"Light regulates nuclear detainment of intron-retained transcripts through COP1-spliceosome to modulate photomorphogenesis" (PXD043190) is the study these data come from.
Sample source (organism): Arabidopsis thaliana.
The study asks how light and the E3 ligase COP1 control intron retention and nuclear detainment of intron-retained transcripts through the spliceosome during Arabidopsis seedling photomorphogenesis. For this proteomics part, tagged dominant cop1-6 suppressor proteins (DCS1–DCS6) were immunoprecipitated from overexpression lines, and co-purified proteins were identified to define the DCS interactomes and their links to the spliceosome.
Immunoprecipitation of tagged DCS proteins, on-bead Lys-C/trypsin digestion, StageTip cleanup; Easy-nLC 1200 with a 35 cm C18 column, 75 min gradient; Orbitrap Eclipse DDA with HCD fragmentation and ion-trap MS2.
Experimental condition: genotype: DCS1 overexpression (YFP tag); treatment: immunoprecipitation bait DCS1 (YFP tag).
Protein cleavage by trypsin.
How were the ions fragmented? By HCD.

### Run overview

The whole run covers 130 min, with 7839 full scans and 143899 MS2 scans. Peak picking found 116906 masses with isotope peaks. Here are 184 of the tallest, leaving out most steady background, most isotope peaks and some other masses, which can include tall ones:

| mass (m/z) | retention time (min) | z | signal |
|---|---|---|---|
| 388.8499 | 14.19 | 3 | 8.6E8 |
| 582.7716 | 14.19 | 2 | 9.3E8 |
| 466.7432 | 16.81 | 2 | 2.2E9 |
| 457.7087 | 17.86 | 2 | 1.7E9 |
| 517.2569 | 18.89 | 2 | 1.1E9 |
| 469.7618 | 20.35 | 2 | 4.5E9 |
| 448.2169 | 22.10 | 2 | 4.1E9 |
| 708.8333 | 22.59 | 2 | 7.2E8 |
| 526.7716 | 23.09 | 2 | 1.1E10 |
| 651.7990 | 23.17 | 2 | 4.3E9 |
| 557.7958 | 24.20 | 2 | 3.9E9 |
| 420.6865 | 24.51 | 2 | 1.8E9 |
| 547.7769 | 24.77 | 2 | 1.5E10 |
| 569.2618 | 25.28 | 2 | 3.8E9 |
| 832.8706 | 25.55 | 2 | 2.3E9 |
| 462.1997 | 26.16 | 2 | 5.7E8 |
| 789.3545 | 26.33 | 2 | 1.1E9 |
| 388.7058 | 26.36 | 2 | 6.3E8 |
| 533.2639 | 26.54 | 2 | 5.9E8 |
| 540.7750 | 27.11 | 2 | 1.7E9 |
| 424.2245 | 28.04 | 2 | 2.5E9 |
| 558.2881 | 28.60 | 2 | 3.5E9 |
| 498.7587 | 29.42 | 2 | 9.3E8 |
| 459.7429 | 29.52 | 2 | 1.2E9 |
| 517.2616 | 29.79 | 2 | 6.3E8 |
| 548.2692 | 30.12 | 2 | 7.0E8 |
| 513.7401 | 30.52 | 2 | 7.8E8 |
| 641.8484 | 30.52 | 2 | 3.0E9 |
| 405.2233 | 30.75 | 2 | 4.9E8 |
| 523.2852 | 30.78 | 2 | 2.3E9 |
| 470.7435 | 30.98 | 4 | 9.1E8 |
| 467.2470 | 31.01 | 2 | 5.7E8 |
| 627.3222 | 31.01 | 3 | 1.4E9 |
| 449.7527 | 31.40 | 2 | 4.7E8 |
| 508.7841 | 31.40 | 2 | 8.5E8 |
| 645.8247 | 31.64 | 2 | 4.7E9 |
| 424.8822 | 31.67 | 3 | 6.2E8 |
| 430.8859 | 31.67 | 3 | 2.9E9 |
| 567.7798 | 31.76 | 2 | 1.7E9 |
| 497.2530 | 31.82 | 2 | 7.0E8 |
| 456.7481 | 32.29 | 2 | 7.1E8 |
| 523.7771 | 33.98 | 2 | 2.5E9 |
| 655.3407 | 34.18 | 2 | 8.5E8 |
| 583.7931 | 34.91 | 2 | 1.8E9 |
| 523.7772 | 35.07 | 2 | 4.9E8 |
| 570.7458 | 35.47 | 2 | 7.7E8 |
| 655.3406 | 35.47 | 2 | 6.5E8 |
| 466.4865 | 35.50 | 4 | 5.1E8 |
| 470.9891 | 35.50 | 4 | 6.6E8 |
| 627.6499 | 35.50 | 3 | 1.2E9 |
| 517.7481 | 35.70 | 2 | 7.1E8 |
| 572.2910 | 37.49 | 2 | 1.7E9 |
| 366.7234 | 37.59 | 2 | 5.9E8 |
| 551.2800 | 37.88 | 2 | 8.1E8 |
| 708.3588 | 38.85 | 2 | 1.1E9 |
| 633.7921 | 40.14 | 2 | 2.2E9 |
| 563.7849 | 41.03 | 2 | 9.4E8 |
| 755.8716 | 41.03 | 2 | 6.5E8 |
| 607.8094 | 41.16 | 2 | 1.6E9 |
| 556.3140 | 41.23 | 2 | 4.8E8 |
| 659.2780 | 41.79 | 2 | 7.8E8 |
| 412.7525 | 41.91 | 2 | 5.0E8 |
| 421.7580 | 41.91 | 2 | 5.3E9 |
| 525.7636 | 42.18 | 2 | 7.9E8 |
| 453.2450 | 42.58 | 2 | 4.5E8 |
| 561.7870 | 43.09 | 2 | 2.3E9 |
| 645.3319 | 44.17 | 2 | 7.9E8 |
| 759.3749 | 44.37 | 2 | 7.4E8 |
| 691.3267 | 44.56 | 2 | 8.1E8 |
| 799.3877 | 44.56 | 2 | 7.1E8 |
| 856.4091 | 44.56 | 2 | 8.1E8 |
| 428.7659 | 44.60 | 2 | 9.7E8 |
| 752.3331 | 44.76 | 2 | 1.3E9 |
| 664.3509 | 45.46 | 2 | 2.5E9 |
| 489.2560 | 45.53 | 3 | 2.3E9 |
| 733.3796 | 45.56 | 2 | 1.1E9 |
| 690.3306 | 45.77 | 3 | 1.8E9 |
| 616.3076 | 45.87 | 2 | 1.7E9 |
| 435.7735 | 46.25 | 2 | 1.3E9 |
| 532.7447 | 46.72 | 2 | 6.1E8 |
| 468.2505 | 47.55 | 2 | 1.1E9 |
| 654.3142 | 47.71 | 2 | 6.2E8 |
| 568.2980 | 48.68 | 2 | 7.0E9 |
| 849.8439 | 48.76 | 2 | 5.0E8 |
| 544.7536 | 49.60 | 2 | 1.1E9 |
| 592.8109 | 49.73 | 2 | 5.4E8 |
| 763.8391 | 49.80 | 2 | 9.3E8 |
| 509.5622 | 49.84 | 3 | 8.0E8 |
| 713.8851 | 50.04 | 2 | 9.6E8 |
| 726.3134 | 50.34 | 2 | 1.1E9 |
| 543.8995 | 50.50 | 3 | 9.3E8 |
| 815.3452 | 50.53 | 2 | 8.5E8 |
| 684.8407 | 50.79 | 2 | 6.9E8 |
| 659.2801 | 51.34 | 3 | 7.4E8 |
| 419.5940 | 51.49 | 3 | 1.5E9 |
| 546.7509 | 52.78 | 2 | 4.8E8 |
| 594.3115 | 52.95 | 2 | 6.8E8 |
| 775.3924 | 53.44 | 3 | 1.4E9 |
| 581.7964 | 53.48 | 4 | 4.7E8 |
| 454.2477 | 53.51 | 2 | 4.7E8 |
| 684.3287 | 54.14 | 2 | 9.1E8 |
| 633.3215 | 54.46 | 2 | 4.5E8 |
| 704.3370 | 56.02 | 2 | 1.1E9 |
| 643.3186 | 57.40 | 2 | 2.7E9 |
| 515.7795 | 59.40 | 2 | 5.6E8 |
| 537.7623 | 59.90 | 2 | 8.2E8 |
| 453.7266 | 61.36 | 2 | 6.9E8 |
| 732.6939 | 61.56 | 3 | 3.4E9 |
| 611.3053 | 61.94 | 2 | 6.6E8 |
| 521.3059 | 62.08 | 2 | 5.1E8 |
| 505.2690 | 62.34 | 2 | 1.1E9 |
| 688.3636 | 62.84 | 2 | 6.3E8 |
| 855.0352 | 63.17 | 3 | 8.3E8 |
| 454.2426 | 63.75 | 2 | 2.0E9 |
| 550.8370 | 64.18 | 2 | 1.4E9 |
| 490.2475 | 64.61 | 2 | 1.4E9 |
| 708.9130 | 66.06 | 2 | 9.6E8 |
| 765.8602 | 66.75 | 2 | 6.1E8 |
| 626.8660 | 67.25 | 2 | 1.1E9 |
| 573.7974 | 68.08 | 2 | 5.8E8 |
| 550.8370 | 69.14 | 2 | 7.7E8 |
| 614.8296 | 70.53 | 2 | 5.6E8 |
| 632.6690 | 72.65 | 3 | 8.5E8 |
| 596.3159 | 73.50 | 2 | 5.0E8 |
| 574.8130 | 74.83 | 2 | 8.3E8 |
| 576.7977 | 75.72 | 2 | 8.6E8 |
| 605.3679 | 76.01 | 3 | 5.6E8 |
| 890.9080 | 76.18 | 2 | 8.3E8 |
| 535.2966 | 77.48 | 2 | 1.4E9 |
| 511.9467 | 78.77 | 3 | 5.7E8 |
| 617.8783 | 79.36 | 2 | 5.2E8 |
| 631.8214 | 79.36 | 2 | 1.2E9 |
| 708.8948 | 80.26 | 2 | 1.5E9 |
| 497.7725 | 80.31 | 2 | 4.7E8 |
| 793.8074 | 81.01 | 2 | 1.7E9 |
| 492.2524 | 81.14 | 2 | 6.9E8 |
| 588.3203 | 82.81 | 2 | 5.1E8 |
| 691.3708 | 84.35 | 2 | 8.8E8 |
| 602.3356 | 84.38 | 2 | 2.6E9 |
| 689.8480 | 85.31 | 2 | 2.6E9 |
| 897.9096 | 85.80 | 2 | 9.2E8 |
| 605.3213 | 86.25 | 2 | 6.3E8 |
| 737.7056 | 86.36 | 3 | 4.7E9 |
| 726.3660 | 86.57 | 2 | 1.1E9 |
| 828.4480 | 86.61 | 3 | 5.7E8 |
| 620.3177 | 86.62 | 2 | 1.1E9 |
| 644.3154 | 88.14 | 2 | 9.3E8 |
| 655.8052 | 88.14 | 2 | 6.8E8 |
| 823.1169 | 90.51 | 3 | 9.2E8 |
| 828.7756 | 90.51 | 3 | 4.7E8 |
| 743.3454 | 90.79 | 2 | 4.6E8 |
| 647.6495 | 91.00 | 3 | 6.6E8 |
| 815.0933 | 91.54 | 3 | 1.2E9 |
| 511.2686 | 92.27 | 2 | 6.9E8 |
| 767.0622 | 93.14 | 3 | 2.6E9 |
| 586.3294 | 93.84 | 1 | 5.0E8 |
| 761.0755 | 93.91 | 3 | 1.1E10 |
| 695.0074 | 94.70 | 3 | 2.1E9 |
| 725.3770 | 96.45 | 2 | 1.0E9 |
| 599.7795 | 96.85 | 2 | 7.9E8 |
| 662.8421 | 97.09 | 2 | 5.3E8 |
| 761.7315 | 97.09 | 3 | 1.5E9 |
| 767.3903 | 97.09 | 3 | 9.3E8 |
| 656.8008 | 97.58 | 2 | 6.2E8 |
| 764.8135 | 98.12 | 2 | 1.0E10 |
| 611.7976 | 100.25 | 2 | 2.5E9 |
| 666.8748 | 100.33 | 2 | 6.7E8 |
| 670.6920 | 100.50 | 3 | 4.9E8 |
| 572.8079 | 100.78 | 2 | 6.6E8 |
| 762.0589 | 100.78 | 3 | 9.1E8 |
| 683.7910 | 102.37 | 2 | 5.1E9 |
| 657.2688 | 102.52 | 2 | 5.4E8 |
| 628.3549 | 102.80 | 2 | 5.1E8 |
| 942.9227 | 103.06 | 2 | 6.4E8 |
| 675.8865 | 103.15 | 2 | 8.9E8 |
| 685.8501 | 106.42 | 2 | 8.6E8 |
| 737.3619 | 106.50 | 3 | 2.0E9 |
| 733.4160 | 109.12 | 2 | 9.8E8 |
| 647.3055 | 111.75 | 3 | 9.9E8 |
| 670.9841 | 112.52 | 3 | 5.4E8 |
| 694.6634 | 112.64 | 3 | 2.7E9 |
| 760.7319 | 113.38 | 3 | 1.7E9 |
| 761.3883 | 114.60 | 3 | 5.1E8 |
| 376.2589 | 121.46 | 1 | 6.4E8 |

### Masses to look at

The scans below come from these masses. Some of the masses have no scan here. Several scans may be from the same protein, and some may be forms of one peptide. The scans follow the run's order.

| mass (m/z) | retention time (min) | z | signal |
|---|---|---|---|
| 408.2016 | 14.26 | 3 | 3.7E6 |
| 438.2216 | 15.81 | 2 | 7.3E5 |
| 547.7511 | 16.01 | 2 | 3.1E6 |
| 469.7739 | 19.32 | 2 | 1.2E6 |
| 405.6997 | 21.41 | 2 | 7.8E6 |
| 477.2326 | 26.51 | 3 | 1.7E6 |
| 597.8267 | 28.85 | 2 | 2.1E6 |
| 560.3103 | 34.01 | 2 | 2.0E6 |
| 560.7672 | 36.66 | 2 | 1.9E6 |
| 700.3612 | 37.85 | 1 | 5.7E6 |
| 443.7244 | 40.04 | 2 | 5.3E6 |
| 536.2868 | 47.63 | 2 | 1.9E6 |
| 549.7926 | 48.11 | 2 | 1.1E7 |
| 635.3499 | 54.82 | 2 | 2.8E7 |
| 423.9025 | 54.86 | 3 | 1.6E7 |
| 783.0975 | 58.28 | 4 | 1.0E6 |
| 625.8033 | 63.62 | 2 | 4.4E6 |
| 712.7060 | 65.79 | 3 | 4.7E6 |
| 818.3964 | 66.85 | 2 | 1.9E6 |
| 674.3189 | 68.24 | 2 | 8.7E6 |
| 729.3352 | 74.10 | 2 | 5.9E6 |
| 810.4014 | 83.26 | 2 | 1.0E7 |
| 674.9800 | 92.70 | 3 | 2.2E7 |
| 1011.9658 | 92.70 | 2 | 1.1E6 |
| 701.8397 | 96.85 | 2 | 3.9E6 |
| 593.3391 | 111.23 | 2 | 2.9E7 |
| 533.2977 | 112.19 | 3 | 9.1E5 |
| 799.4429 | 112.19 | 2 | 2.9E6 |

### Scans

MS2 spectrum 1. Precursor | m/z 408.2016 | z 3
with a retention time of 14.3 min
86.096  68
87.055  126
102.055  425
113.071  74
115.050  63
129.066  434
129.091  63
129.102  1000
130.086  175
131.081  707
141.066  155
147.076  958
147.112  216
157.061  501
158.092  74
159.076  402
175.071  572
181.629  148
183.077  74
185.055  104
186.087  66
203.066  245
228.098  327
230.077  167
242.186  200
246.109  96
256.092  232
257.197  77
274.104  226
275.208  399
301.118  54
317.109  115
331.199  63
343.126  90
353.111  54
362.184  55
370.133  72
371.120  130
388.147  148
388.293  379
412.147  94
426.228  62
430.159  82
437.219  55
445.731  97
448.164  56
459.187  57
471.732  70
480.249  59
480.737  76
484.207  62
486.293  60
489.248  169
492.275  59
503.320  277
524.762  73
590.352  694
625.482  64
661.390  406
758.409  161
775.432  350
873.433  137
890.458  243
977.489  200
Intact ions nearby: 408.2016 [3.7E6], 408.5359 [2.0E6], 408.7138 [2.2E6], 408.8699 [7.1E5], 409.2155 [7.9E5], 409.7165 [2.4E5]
Best hit: SSASDNASDLKK
Conf.: 99%
From: ATP synthase gamma chain 1, chloroplastic (ATPC1, Q01908)
Assignments:
y1-18: 129.10
a2: 147.08
int(SA-28): 131.08
y5: 590.35
b2: 175.07
b2-18: 157.06
y6: 661.39
int(SA): 159.08
y2: 275.21
y3: 388.29
y7: 775.43
b3-18: 228.10
y4: 503.32
int(SD): 203.07
y8: 890.46
int(ASD-18): 256.09
int(ASD): 274.10
y1: 147.11
y9: 977.49
int(LK): 242.19
y1-17: 130.09
y9^2: 489.25
int(DN): 230.08
y7-17: 758.41
int(SA-18): 141.07
int(ASDN): 388.15
y8-17: 873.43
imm. N: 87.06
int(SDN): 317.11
int(SD-18): 185.06
y8^2: 445.73
b3: 246.11
b5-18: 430.16
y2-18: 257.20
y9-17^2: 480.74
int(NA-28): 158.09
y10^2: 524.76
imm. L/I: 86.10
int(NA): 186.09
y6^2: 331.20
y4-17: 486.29
y9-18^2: 480.25
b5: 448.16
y8-17^2: 437.22

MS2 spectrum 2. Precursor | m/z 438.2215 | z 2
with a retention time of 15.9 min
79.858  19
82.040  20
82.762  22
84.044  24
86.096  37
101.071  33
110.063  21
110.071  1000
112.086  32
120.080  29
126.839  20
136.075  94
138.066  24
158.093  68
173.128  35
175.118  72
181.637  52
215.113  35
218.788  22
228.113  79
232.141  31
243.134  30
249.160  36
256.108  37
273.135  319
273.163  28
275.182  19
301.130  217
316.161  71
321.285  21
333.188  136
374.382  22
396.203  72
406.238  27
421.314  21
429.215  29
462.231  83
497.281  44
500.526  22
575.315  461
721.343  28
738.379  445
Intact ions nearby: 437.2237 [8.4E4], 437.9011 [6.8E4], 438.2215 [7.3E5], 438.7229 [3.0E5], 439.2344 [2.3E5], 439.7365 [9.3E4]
Best hit: HYLETGR
Conf.: 99%
From: Eukaryotic translation initiation factor 3 subunit K (TIF3K1, Q9SZA3)
Assignments:
imm. H: 110.07
y5: 575.32
y6: 738.38
a2: 273.14
b2: 301.13
y3: 333.19
imm. Y: 136.08
y4: 462.23
y1: 175.12
b3-18: 396.20
y3-17: 316.16
y1-17: 158.09
imm. L/I: 86.10
y2-17: 215.11
imm. R-17: 112.09
y2: 232.14
int(LE): 243.13
parent-18^2: 429.22
imm. E-18: 84.04

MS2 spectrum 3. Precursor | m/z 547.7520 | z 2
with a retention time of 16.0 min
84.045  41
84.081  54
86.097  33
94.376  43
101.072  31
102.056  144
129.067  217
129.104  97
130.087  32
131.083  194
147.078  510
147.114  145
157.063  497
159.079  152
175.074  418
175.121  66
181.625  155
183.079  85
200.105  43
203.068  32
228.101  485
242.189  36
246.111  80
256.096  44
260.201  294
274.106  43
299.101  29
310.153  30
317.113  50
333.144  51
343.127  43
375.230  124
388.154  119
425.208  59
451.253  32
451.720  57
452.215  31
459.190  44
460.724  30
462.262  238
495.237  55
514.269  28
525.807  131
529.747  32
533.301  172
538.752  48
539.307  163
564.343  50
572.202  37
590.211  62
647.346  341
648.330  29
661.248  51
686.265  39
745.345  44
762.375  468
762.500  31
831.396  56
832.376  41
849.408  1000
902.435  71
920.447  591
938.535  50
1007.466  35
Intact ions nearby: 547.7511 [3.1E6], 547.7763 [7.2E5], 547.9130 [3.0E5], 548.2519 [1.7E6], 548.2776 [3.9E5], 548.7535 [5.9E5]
Against scan 1, the neutral mass is about 128.09 Da lighter. Shared peaks include that scan's b2, b3 and y1. Shifted by that mass: scan 1's y3 to 260.20 (y2 here), y4 to 375.23 (y3 here), y5 to 462.26 (y4 here), y6 to 533.30 (y5 here), y7 to 647.35 (y6 here).
Best hit: SSASDNASDLK
Conf.: 99%
From: ATP synthase gamma chain 1, chloroplastic (ATPC1, Q01908)
Assignments:
y8: 849.41
y9: 920.45
a2: 147.08
b2-18: 157.06
b3-18: 228.10
y7: 762.38
b2: 175.07
y6: 647.35
y2: 260.20
y4: 462.26
int(SA-28): 131.08
y5: 533.30
int(SA): 159.08
y1: 147.11
y3: 375.23
int(ASDN): 388.15
y1-18: 129.10
b3: 246.11
y9-18: 902.44
y8^2: 425.21
y9-18^2: 451.72
y8-18: 831.40
y10-18^2: 495.24
imm. K-17: 84.08
b4: 333.14
int(SDN): 317.11
parent-18^2: 538.75
int(ASD-18): 256.10
y7-17: 745.35
int(ASD): 274.11
y8-17: 832.38
y2-18: 242.19
y10: 1007.47
imm. L/I: 86.10
int(SD): 203.07
y1-17: 130.09
y9-17^2: 452.22
y9^2: 460.72
int(SDN-18): 299.10

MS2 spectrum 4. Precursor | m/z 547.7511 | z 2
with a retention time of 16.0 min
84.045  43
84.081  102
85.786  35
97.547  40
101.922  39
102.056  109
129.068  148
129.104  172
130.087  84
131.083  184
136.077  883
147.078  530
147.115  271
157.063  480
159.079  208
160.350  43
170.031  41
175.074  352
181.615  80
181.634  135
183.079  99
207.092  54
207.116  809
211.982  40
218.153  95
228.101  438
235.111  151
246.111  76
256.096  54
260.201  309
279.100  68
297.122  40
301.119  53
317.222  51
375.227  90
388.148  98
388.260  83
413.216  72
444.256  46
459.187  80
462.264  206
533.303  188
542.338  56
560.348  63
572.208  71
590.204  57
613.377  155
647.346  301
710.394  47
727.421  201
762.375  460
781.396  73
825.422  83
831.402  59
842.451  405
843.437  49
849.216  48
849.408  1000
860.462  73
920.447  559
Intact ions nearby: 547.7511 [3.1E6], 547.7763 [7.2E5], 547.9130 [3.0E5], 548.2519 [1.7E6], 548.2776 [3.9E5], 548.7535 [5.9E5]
Same precursor as scan 3 and at about the same time. Recurring here: scan 3's y2, y3, y4, y5, y6, y7, y8 and y9.
Best hit: SSASDNASDLK
Conf.: 99%
From: ATP synthase gamma chain 1, chloroplastic (ATPC1, Q01908)
Assignments:
y8: 849.41
y9: 920.45
a2: 147.08
b2-18: 157.06
y7: 762.38
b3-18: 228.10
b2: 175.07
y2: 260.20
y6: 647.35
y1: 147.12
int(SA): 159.08
y4: 462.26
y5: 533.30
int(SA-28): 131.08
y1-18: 129.10
imm. K-17: 84.08
y3: 375.23
y1-17: 130.09
b3: 246.11
y8-18: 831.40
int(DNA): 301.12
y4-18: 444.26

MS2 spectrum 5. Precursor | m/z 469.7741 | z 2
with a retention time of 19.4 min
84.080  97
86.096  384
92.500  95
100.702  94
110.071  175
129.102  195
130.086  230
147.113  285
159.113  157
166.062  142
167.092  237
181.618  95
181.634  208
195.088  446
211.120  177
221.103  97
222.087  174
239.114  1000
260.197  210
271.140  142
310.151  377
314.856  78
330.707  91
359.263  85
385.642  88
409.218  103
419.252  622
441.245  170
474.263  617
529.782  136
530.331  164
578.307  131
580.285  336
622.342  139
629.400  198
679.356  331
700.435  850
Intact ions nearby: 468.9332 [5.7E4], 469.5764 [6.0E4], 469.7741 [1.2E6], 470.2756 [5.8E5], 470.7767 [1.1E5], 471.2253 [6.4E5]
Best hit: THAVGNVLK
Conf.: 99%
From: Triose phosphate/phosphate translocator TPT, chloroplastic (TPT, Q9ZSR7)
Assignments:
b2: 239.11
y7: 700.44
y8^2: 419.25
imm. L/I: 86.10
b3: 310.15
b6: 580.29
b7: 679.36
y1: 147.11
y1-17: 130.09
y2: 260.20
y6: 629.40
y1-18: 129.10
a2: 211.12
imm. H: 110.07
y5: 530.33
int(VGN): 271.14
b4: 409.22
imm. K-17: 84.08
b2-18: 221.10
y3: 359.26

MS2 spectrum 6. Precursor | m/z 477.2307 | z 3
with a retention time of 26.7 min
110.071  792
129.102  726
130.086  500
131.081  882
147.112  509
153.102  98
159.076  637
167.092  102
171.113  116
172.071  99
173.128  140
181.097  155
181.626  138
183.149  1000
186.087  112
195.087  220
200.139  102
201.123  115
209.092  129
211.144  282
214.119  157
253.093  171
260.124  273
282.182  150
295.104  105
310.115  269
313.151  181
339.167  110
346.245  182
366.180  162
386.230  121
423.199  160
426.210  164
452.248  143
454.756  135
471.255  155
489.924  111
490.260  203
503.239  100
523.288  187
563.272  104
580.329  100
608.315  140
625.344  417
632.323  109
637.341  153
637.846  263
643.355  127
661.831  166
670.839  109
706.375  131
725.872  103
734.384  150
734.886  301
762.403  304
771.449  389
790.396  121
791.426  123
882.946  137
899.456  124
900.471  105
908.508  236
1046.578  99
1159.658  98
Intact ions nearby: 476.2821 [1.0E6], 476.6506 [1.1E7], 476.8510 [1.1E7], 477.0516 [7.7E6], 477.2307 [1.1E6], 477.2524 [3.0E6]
Best hit: no confident match

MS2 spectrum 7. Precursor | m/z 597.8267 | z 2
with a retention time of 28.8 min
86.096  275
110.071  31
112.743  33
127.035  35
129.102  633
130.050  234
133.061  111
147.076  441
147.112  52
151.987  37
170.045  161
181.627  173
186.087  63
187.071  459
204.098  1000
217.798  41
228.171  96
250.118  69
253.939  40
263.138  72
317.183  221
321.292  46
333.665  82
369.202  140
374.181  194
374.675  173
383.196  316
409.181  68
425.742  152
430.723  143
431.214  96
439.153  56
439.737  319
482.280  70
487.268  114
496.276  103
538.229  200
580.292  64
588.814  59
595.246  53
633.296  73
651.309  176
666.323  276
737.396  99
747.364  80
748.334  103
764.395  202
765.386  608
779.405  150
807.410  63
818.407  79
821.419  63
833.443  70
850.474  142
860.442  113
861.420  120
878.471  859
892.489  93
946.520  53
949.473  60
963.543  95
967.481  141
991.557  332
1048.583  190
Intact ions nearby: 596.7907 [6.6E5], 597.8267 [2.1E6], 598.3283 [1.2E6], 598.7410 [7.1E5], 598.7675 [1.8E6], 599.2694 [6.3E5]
Best hit: VKEGDHVIIGQ
Conf.: 98%
From: Small ribosomal subunit protein uS17x (RPS11C, P42733)
Assignments:
y2: 204.10
b8: 878.47
b7: 765.39
y2-17: 187.07
y1: 147.08
b9: 991.56
b8^2: 439.74
b7^2: 383.20
b6: 666.32
imm. L/I: 86.10
y1-17: 130.05
y3: 317.18
y7-17: 764.40
b10: 1048.58
a8: 850.47
y9: 967.48
b9-18^2: 487.27
b9^2: 496.28
a7: 737.40
b2: 228.17
b6^2: 333.67
b7-18: 747.36
int(GDHV): 409.18
y2-18: 186.09
y8-17: 821.42
y9-18: 949.47
parent-18^2: 588.81
imm. H: 110.07

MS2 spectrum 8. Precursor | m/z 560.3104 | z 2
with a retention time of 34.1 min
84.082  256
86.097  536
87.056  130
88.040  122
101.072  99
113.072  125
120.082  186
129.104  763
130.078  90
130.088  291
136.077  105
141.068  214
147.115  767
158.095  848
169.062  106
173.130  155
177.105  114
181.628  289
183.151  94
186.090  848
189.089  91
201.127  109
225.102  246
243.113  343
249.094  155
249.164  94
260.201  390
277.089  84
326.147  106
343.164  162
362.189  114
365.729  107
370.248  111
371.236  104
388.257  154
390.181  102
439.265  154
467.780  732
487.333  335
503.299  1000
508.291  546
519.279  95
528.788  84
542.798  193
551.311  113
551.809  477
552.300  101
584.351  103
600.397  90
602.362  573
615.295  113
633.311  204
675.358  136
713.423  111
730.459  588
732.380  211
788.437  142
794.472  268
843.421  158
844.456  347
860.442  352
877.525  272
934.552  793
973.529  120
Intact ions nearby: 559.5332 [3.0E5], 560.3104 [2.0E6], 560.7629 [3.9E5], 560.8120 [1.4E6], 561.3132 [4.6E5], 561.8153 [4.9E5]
Best hit: NAGFKDVQLK
Conf.: 99%
From: 2-methyl-6-phytyl-1,4-hydroquinone methyltransferase, chloroplastic (VTE3, Q9LY74)
Assignments:
y9^2: 503.30
a2: 158.10
b2: 186.09
y8: 934.55
y1: 147.12
y1-18: 129.10
y8^2: 467.78
y6: 730.46
y5: 602.36
imm. L/I: 86.10
parent-17^2: 551.81
y2: 260.20
b8: 860.44
b3: 243.11
y4: 487.33
y1-17: 130.09
y7: 877.53
imm. K-17: 84.08
b3-18: 225.10
b7: 732.38
b6: 633.31
imm. F: 120.08
b8-17: 843.42
y7^2: 439.27
y3: 388.26
a1: 87.06
imm. D: 88.04
b9: 973.53
a4: 362.19
parent-18^2: 551.31
b6-18: 615.30
y6-17: 713.42
y3-18: 370.25
y6^2: 365.73
b2-17: 169.06
y3-17: 371.24
y5-18: 584.35
b4: 390.18
imm. Q: 101.07

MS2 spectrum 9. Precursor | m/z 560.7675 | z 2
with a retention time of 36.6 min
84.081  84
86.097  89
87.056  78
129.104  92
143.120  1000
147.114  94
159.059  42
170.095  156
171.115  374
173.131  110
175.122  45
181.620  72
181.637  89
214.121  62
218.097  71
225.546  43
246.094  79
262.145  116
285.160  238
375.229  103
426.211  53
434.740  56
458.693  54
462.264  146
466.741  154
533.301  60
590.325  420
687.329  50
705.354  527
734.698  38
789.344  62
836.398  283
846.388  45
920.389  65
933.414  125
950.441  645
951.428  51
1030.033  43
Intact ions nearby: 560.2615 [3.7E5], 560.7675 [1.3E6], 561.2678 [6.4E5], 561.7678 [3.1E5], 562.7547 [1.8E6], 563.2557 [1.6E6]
Best hit: AVNMDGASLDK
Conf.: 99%
From: Eukaryotic translation initiation factor 3 subunit K (TIF3K1, Q9SZA3)
Assignments:
a2: 143.12
y9: 950.44
y7: 705.35
y6: 590.33
b2: 171.12
y8: 836.40
b3: 285.16
y4: 462.26
y9-17: 933.41
y2: 262.15
y3: 375.23
y1: 147.11
y1-18: 129.10
imm. L/I: 86.10
imm. K-17: 84.08
int(NM): 246.09
imm. N: 87.06
int(VN): 214.12
y5: 533.30

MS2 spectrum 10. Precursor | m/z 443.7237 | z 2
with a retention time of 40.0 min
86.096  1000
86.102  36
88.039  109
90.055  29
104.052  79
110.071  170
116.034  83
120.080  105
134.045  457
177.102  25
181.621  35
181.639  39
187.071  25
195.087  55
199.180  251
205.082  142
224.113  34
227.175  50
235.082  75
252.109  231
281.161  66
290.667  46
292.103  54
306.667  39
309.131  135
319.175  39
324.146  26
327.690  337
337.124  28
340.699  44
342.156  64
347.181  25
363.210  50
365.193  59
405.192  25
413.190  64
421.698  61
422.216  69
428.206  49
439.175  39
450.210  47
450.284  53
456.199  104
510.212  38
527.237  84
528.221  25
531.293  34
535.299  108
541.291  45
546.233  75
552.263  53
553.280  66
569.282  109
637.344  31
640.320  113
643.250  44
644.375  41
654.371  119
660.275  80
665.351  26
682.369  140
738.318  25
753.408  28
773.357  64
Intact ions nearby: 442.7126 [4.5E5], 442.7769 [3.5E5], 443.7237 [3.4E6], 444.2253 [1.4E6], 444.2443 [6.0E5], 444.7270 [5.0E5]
Best hit: LLNHGFAD
Conf.: 99%
From: Triose phosphate/phosphate translocator TPT, chloroplastic (TPT, Q9ZSR7)
Assignments:
imm. L/I: 86.10
y1: 134.05
a2: 199.18
int(NH): 252.11
imm. H: 110.07
y2: 205.08
b6: 682.37
int(NHG): 309.13
a6: 654.37
imm. D: 88.04
b5: 535.30
imm. F: 120.08
int(NHGF): 456.20
y1-18: 116.03
y6: 660.28
y5: 546.23
int(LNHG): 422.22
int(HGF): 342.16
y7: 773.36
int(LNH): 365.19
int(HG): 195.09
b2: 227.18
y6-17: 643.25
int(NH-28): 224.11
b7: 753.41
y2-18: 187.07
y5-18: 528.22

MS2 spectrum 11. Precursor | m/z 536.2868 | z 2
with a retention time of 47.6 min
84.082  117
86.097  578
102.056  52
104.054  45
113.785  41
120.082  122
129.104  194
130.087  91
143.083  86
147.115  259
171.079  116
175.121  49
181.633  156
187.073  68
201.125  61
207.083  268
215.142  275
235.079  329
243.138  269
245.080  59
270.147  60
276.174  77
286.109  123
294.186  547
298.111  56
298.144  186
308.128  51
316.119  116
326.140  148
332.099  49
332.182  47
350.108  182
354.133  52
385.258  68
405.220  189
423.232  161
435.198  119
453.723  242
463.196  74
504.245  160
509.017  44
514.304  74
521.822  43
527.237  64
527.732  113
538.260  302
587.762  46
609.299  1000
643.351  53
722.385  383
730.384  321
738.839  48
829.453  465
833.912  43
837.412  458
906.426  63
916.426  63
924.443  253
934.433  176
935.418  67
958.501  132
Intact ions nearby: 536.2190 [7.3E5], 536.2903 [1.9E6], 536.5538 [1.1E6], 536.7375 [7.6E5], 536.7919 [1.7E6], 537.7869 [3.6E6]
Best hit: IEVSEEPLR
Conf.: 99%
From: Protein CLP1 homolog (CLPS3, Q9SR06)
Assignments:
imm. L/I: 86.10
y7: 829.45
y6: 730.38
a2: 215.14
b2: 243.14
y8: 958.50
y4: 514.30
y3: 385.26
y5: 643.35
imm. E: 102.06
y1: 175.12

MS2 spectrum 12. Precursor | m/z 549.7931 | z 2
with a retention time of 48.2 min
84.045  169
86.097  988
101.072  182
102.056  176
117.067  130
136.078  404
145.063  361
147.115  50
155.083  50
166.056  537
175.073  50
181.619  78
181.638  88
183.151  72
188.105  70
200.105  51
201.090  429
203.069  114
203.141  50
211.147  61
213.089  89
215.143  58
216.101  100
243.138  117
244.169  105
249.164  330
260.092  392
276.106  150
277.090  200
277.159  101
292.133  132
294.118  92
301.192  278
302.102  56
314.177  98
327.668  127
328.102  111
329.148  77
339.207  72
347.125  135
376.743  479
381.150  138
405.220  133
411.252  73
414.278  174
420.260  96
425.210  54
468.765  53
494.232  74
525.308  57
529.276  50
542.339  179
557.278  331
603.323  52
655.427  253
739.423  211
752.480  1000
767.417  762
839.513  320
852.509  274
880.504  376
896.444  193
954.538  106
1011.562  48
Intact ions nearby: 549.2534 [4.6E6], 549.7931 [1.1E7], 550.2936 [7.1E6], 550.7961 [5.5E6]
Best hit: SGDSPLQLGPK
Conf.: 99%
From: 2-methyl-6-phytyl-1,4-hydroquinone methyltransferase, chloroplastic (VTE3, Q9LY74)
Assignments:
y7: 752.48
imm. L/I: 86.10
y7^2: 376.74
b3: 260.09
b2: 145.06
y8: 839.51
y3: 301.19
y6: 655.43
imm. Q: 101.07
y5: 542.34
y4: 414.28
imm. Q-17: 84.05
b4: 347.13
a2: 117.07
int(DS): 203.07
y9: 954.54
y2: 244.17
y8^2: 420.26
y8-18^2: 411.25
int(PLQ): 339.21
int(PL-28): 183.15
int(PL): 211.15
y5-17: 525.31
y9-18^2: 468.77
int(DS-28): 175.07
int(GP): 155.08
y1: 147.12
y10: 1011.56

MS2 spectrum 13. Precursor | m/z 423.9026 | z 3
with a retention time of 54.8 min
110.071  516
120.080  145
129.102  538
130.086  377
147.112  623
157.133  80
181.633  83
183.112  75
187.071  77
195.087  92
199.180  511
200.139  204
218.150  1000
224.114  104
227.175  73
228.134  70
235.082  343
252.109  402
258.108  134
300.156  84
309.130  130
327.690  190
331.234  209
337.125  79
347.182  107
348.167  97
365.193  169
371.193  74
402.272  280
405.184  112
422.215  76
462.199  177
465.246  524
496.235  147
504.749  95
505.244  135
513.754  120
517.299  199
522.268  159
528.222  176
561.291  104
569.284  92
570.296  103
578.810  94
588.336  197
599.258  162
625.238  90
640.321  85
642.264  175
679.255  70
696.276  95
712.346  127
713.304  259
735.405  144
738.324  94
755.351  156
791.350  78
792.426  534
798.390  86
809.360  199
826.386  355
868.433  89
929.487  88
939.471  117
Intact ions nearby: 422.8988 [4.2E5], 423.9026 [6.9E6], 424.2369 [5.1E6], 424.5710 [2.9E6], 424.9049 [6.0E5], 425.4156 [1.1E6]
Relative to scan 10, the neutral mass is about 383.25 Da heavier. Shared peaks include that scan's b2. Moved by the same mass: that scan's y1 to 517.30 (y5 here), y2 to 588.34 (y6 here), y5 to 929.49 (y9 here).
Best hit: LLNHGFADAIAK
Conf.: 99%
From: Triose phosphate/phosphate translocator TPT, chloroplastic (TPT, Q9ZSR7)
Assignments:
y2: 218.15
y1: 147.11
y1-18: 129.10
y8: 792.43
y9^2: 465.25
imm. H: 110.07
a2: 199.18
int(NH): 252.11
y1-17: 130.09
y4: 402.27
y3: 331.23
y2-18: 200.14
y5: 517.30
y6: 588.34
int(LNH): 365.19
y10^2: 522.27
imm. F: 120.08
y7: 735.41
int(ADA): 258.11
int(NHG): 309.13
y10-17^2: 513.75
b9: 939.47
int(NH-28): 224.11
y11-17^2: 570.30
y11^2: 578.81
int(HG): 195.09
b8: 868.43
y9: 929.49
int(DAI): 300.16
int(AD): 187.07
int(LNHG): 422.22
int(ADAI): 371.19
b2: 227.18
int(LN): 228.13

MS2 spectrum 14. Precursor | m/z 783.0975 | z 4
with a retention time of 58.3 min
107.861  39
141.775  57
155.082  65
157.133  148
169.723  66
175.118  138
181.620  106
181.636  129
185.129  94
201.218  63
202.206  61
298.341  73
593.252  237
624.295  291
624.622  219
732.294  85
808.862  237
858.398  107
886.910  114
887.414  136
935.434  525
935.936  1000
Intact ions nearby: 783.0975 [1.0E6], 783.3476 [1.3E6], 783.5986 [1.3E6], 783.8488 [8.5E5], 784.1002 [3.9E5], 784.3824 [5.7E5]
Best hit: ALNDDDSPTETTPGVGSAVEDRPPDSSEDR
Conf.: 60%
From: Sec-independent protein translocase protein TATC, chloroplastic (TATC, Q9SJV5), if the peptide is right
Assignments:
y18^2 13C: 935.94
y18^2: 935.43
y5: 593.25
y15^2: 808.86
a2: 157.13
y1: 175.12
y17^2 13C: 887.41
y17^2: 886.91
y16^2: 858.40
b2: 185.13
int(PG): 155.08

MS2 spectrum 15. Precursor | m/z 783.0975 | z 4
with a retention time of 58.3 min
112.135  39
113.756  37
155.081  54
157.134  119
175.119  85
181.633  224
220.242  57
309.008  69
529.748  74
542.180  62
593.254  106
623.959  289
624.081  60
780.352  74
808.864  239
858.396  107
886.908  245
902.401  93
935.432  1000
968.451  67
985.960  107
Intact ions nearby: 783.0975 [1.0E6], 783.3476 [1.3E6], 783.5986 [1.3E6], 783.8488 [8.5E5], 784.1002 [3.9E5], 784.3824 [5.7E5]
Best hit: ALNDDDSPTETTPGVGSAVEDRPPDSSEDR
Conf.: 90%
From: Sec-independent protein translocase protein TATC, chloroplastic (TATC, Q9SJV5)
Assignments:
y18^2: 935.43
y18^3: 623.96
y17^2: 886.91
y15^2: 808.86
a2: 157.13
y19^2: 985.96
y16^2: 858.40
y5: 593.25
y1: 175.12
y9^2: 529.75
y14^2: 780.35
int(PG): 155.08

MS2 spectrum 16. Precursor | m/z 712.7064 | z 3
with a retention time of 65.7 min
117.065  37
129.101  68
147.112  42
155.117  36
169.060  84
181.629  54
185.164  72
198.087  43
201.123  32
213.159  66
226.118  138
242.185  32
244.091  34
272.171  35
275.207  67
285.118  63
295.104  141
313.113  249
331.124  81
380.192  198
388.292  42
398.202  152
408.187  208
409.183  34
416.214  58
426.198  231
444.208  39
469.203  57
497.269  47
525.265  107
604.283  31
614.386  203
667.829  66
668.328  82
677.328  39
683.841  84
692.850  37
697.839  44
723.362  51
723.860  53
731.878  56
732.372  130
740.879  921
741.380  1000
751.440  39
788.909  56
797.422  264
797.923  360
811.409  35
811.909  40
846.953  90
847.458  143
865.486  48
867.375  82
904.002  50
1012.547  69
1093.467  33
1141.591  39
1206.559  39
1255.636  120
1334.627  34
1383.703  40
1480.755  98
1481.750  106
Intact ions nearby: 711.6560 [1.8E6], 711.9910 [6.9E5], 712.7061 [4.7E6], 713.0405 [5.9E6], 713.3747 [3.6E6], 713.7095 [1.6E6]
Best hit: EGGSIVLPQNEFNHPELKK
Conf.: 99%
From: Eukaryotic translation initiation factor 3 subunit K (TIF3K1, Q9SZA3)
Assignments:
y12^2 13C: 741.38
y12^2: 740.88
y13^2 13C: 797.92
y13^2: 797.42
b4-18: 313.11
b5-18: 426.20
y5: 614.39
y14^2 13C: 847.46
int(PQ): 226.12
y12-17^2: 732.37
y10: 1255.64
b6-18: 525.27
y12 13C: 1481.75
y12: 1480.76
y14^2: 846.95
b2-18: 169.06
y11-17^2: 683.84
b4: 331.12
int(IV-28): 185.16
y8: 1012.55
y1-18: 129.10
y2: 275.21
int(IV): 213.16
a5: 416.21
int(PQNE): 469.20
y13-17^2: 788.91
y12-18^2: 731.88
y7: 865.49
y3: 388.29
y1: 147.11
y11: 1383.70
y9: 1141.59
y6: 751.44
b5: 444.21
b3: 244.09
int(SI): 201.12
int(LK): 242.19

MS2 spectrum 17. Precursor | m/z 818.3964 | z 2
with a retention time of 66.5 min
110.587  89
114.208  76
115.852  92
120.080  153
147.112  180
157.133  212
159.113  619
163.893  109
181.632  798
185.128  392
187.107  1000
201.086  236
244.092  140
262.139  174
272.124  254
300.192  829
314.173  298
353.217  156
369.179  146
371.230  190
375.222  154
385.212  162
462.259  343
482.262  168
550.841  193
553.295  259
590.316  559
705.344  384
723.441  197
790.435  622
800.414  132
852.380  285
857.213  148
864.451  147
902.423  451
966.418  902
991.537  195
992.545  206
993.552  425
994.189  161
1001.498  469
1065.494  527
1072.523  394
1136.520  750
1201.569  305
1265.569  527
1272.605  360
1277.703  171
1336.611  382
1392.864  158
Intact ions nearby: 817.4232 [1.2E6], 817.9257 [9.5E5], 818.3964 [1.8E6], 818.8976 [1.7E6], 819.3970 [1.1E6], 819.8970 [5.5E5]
Relative to scan 9, this peptide measures about 515.26 Da heavier. Shared peaks include scan 9's y1, y2, y3, y4, y6 and y7.
Best hit: SVLAEAVNM(ox)DGASLDK
Conf.: 99%
From: Eukaryotic translation initiation factor 3 subunit K (TIF3K1, Q9SZA3)
Assignments:
b2: 187.11
y9: 966.42
b3: 300.19
y11: 1136.52
a2: 159.11
y6: 590.32
y10: 1065.49
y12: 1265.57
y9-64: 902.42
y11-64: 1072.52
int(LA): 185.13
y7: 705.34
y13: 1336.61
y13-64: 1272.61
y4: 462.26
y12-64: 1201.57
int(LAE): 314.17
y8: 852.38
b6-18: 553.30
int(AEA): 272.12
int(AE): 201.09
int(LA-28): 157.13
b4: 371.23
y1: 147.11
y2: 262.14
b5-18: 482.26
b4-18: 353.22
y3: 375.22
int(DGA): 244.09

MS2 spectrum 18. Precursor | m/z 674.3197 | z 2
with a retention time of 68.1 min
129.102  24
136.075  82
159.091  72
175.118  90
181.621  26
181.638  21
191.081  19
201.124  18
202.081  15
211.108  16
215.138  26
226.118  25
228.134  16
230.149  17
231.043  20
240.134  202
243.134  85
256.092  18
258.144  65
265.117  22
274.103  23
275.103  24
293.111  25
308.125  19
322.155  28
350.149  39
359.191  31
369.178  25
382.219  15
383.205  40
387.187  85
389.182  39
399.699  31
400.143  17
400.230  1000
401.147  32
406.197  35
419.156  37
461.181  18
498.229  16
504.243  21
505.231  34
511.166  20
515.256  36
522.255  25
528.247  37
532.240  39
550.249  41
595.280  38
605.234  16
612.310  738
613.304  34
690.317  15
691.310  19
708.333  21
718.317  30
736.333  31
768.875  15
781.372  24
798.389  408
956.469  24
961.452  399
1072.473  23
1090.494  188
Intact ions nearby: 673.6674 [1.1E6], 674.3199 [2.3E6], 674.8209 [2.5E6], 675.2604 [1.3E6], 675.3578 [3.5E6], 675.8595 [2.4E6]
Best hit: GSIEYWPDPQR
Conf.: 99%
From: 2-methyl-6-phytyl-1,4-hydroquinone methyltransferase, chloroplastic (VTE3, Q9LY74)
Assignments:
y3: 400.23
y5: 612.31
y6: 798.39
y7: 961.45
b3-18: 240.13
y8: 1090.49
y1: 175.12
b4: 387.19
int(IE): 243.13
imm. Y: 136.08
imm. W: 159.09
b3: 258.14
b5: 550.25
y3-17: 383.21
b5-18: 532.24
int(YW): 350.15
y5-17: 595.28
y4: 515.26
int(IEY): 406.20
y6^2: 399.70
a4: 359.19
b6: 736.33
b6-18: 718.32
int(YW-28): 322.16
int(IE-28): 215.14
b4-18: 369.18
a5: 522.26
int(PQ): 226.12
int(EY): 293.11
int(EY-18): 275.10
int(EY-28): 265.12
a6: 708.33
int(SI): 201.12
a3: 230.15
y4-17: 498.23
y3-18: 382.22

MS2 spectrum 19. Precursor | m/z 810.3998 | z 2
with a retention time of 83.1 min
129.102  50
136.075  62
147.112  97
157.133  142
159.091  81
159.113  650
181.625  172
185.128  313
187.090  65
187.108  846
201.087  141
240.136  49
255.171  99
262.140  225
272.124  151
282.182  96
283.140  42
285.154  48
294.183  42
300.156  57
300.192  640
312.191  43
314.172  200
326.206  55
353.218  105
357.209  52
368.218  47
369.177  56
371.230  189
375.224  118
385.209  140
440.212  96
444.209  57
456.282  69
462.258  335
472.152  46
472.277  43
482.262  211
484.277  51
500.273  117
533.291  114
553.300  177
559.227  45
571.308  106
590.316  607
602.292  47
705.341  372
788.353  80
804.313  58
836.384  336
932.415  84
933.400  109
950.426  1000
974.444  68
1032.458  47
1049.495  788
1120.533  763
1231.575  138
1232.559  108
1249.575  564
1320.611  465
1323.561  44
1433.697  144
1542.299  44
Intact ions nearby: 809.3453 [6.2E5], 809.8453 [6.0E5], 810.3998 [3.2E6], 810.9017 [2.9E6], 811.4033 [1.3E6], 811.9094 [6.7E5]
Against scan 17, the neutral mass is about 15.99 Da lighter. Shared peaks include that scan's b3, b4, y1, y2, y3, y4, y6 and y7. Shifted by that mass: scan 17's y8 to 836.38, y9 to 950.43, y10 to 1049.50, y11 to 1120.53, y12 to 1249.58.
Best hit: SVLAEAVNMDGASLDK
Conf.: 99%
From: Eukaryotic translation initiation factor 3 subunit K (TIF3K1, Q9SZA3)
Assignments:
y9: 950.43
b2: 187.11
y10: 1049.50
y11: 1120.53
a2: 159.11
b3: 300.19
y6: 590.32
y12: 1249.58
y13: 1320.61
y7: 705.34
y8: 836.38
y4: 462.26
int(LA): 185.13
y2: 262.14
b5-18: 482.26
int(LAE): 314.17
b4: 371.23
b6-18: 553.30
int(AEA): 272.12
y14: 1433.70
int(LA-28): 157.13
int(AE): 201.09
int(LAEA): 385.21
y12-18: 1231.58
y3: 375.22
b5: 500.27
y5: 533.29
y9-17: 933.40
y12-17: 1232.56
b6: 571.31
b4-18: 353.22
y1: 147.11
b3-18: 282.18
y9-18: 932.42
int(EAV): 300.16
y1-18: 129.10
int(AVN): 285.15
y10-17: 1032.46
a5: 472.28

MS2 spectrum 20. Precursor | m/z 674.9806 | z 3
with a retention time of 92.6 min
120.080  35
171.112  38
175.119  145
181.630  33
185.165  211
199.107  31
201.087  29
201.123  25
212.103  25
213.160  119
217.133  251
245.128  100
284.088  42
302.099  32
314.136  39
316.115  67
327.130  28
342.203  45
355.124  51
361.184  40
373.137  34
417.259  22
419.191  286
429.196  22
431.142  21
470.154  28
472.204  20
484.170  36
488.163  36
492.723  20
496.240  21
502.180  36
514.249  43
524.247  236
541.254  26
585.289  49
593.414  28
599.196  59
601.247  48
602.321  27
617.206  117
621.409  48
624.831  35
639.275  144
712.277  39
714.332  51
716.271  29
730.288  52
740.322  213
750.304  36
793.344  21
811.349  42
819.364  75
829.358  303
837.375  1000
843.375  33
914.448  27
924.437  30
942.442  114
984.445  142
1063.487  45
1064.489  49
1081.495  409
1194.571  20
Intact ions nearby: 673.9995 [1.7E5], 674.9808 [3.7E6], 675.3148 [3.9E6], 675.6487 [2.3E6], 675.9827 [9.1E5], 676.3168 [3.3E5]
Best hit: IVEGDAEDLPFPTDYADR
Conf.: 99%
From: 2-methyl-6-phytyl-1,4-hydroquinone methyltransferase, chloroplastic (VTE3, Q9LY74)
Assignments:
y7: 837.38
y9: 1081.50
b8: 829.36
y7^2: 419.19
int(PF-28): 217.13
y4: 524.25
y6: 740.32
a2: 185.17
y1: 175.12
y5: 639.28
y8: 984.45
b2: 213.16
b9: 942.44
int(PF): 245.13
y7-18: 819.36
int(DAE): 316.12
b7: 714.33
b6: 585.29
y9-18 13C: 1064.49
b3: 342.20
y9-18: 1063.49
b5: 514.25
b8-18: 811.35
int(EGD-18): 284.09
y3: 361.18
int(PTD): 314.14
int(PT-28): 171.11
imm. F: 120.08
int(EGDA): 373.14
int(EGD): 302.10
int(PT): 199.11
b9-18: 924.44
int(AE): 201.09
a9: 914.45
y9^2: 541.25
int(AEDL): 429.20
b5-18: 496.24
int(DAED): 431.14
y10: 1194.57
y8^2: 492.72

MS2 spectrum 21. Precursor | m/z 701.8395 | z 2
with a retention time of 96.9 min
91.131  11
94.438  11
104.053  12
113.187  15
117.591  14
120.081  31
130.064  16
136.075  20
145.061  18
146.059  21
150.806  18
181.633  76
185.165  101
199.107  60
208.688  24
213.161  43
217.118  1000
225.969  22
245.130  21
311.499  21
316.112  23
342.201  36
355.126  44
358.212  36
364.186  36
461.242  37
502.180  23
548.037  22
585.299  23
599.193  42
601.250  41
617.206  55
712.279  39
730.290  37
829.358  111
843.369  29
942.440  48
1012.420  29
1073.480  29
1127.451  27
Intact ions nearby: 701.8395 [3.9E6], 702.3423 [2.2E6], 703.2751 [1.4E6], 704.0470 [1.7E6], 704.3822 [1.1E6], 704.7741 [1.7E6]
Against scan 20, the neutral mass is about 620.26 Da lighter. Shared peaks include that scan's b2, b3, b6, b8 and b9. Shifted by that mass: that scan's y7 to 217.12 (y2 here), y8 to 364.19 (y3 here), y9 to 461.24 (y4 here).
Best hit: IVEGDAEDLPFPT
Conf.: 99%
From: 2-methyl-6-phytyl-1,4-hydroquinone methyltransferase, chloroplastic (VTE3, Q9LY74)
Assignments:
y2: 217.12
b8: 829.36
a2: 185.17
y2-18: 199.11
b9: 942.44
b2: 213.16
y4: 461.24
int(LPF): 358.21
b3: 342.20
y3: 364.19
imm. F: 120.08
int(DAE): 316.11
b6: 585.30
int(PF): 245.13

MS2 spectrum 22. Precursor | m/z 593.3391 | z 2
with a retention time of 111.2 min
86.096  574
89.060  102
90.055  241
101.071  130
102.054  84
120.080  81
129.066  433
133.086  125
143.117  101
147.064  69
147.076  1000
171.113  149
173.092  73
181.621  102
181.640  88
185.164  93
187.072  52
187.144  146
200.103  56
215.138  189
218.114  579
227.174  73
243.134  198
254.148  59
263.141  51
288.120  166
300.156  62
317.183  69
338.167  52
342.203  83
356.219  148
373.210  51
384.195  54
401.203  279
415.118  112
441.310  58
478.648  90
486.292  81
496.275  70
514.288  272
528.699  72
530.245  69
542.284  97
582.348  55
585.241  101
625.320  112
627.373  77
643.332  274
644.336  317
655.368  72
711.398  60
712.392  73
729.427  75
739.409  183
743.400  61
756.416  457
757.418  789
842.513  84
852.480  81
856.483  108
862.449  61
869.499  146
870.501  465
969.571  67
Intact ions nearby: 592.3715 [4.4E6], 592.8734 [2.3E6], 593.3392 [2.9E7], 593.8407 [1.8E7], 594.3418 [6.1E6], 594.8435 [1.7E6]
Best hit: ITGEILEIVAGA
Conf.: 90%
Also possible: ITGELLEIVAGA (10%)
The sequence fits with Ile and with Leu.
From: ATP synthase gamma chain 1, chloroplastic (ATPC1, Q01908) (or a close relative)
Assignments (first sequence):
y2: 147.08
y3: 218.11
imm. L/I: 86.10
b7: 756.42
y2-18: 129.07
b4: 401.20
b5: 514.29
y1: 90.06
b2: 215.14
int(TGE): 288.12
int(EIL): 356.22
a2: 187.14
b8: 869.50
imm. E: 102.05
int(EIV): 342.20
a5: 486.29
b6: 627.37
b5-18: 496.28
y4: 317.18
int(GEI): 300.16
b3-18: 254.15
y3-18: 200.10
a4: 373.21

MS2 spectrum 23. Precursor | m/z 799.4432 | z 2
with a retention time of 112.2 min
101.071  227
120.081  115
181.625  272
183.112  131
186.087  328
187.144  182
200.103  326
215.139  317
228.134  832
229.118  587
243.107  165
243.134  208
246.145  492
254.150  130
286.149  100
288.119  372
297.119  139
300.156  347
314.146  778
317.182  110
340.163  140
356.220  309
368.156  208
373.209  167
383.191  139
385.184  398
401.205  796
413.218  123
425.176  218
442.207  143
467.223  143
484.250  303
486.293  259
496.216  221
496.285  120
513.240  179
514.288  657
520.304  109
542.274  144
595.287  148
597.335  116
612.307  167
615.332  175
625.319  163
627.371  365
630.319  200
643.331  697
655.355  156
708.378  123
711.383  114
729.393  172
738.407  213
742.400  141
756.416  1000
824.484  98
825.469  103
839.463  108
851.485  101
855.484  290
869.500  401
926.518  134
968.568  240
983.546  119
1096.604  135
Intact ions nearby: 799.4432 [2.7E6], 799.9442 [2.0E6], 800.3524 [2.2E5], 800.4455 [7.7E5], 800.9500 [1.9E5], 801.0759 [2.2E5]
Against scan 22, this peptide measures about 412.21 Da heavier. Shared peaks include that scan's b2, b4, b5, b6, b7 and b8. Moved by the same mass: that scan's y3 to 630.32 (y7 here), y4 to 729.39 (y8 here).
Best hit: ITGEILEIVAGANAQV
Conf.: 99%
From: ATP synthase gamma chain 1, chloroplastic (ATPC1, Q01908)
Assignments:
b7: 756.42
y2-18: 228.13
b4: 401.21
int(NAQ): 314.15
b5: 514.29
y2-17: 229.12
y2: 246.15
b8: 869.50
int(ANAQ): 385.18
int(TGE): 288.12
b6: 627.37
y3-17: 300.16
int(AN): 186.09
int(AQ): 200.10
b2: 215.14
int(EIL): 356.22
a5: 486.29
b9: 968.57
imm. Q: 101.07
b7-18: 738.41
int(EI): 243.13
y7: 630.32
a2: 187.14
y8: 729.39
a4: 373.21
int(GAN): 243.11
b4-18: 383.19
b3-18: 254.15
y4-18: 413.22
y3: 317.18
b8-18: 851.49

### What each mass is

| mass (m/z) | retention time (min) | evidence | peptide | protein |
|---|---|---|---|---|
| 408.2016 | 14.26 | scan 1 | SSASDNASDLKK | ATPC1 |
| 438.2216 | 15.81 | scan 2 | HYLETGR | TIF3K1 |
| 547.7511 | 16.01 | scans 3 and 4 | SSASDNASDLK | ATPC1 |
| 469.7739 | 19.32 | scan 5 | THAVGNVLK | TPT |
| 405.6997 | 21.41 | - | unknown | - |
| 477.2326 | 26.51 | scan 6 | unknown | - |
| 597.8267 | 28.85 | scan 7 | VKEGDHVIIGQ | RPS11C |
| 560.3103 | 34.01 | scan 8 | NAGFKDVQLK | VTE3 |
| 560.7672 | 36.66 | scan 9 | AVNMDGASLDK | TIF3K1 |
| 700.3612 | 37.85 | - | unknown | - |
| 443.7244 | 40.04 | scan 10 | LLNHGFAD | TPT |
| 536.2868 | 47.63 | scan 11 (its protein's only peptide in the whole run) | IEVSEEPLR | CLPS3 (rests on one peptide) |
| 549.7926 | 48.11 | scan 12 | SGDSPLQLGPK | VTE3 |
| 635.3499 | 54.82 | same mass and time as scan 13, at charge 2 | LLNHGFADAIAK | TPT |
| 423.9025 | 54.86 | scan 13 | LLNHGFADAIAK | TPT |
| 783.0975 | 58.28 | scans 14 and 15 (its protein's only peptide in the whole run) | ALNDDDSPTETTPGVGSAVEDRPPDSSEDR | TATC (rests on one peptide) |
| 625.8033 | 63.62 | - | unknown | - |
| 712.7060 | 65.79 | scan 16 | EGGSIVLPQNEFNHPELKK | TIF3K1 |
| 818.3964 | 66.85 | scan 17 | SVLAEAVNM(ox)DGASLDK | TIF3K1 |
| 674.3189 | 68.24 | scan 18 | GSIEYWPDPQR | VTE3 |
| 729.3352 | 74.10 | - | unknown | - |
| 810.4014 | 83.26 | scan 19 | SVLAEAVNMDGASLDK | TIF3K1 |
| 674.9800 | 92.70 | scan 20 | IVEGDAEDLPFPTDYADR | VTE3 |
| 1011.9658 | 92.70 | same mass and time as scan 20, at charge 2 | IVEGDAEDLPFPTDYADR | VTE3 |
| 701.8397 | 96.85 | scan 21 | IVEGDAEDLPFPT | VTE3 |
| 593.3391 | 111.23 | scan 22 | ITGEILEIVAGA | ATPC1 (or a close relative) |
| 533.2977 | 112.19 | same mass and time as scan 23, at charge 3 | ITGEILEIVAGANAQV | ATPC1 |
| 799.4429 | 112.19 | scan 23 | ITGEILEIVAGANAQV | ATPC1 |

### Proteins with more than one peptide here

- Scans 1, 3, 4, 22 and 23: 4 peptides of ATP synthase gamma chain 1, chloroplastic (ATPC1, Q01908). These scans cover residues 333-344 and 358-373 of its 373 residues. 1 of the peptides could also come from a close relative.
- Scans 2, 9, 16, 17 and 19: 4 peptides of Eukaryotic translation initiation factor 3 subunit K (TIF3K1, Q9SZA3). These scans cover residues 109-115, 158-173 and 189-207 of its 226 residues.
- Scans 5, 10 and 13: 3 peptides of Triose phosphate/phosphate translocator TPT, chloroplastic (TPT, Q9ZSR7). These scans cover residues 305-316 and 351-359 of its 410 residues.
- Scans 8, 12, 18, 20 and 21: 5 peptides of 2-methyl-6-phytyl-1,4-hydroquinone methyltransferase, chloroplastic (VTE3, Q9LY74). These scans cover residues 161-178, 183-193, 243-252 and 280-290 of its 338 residues.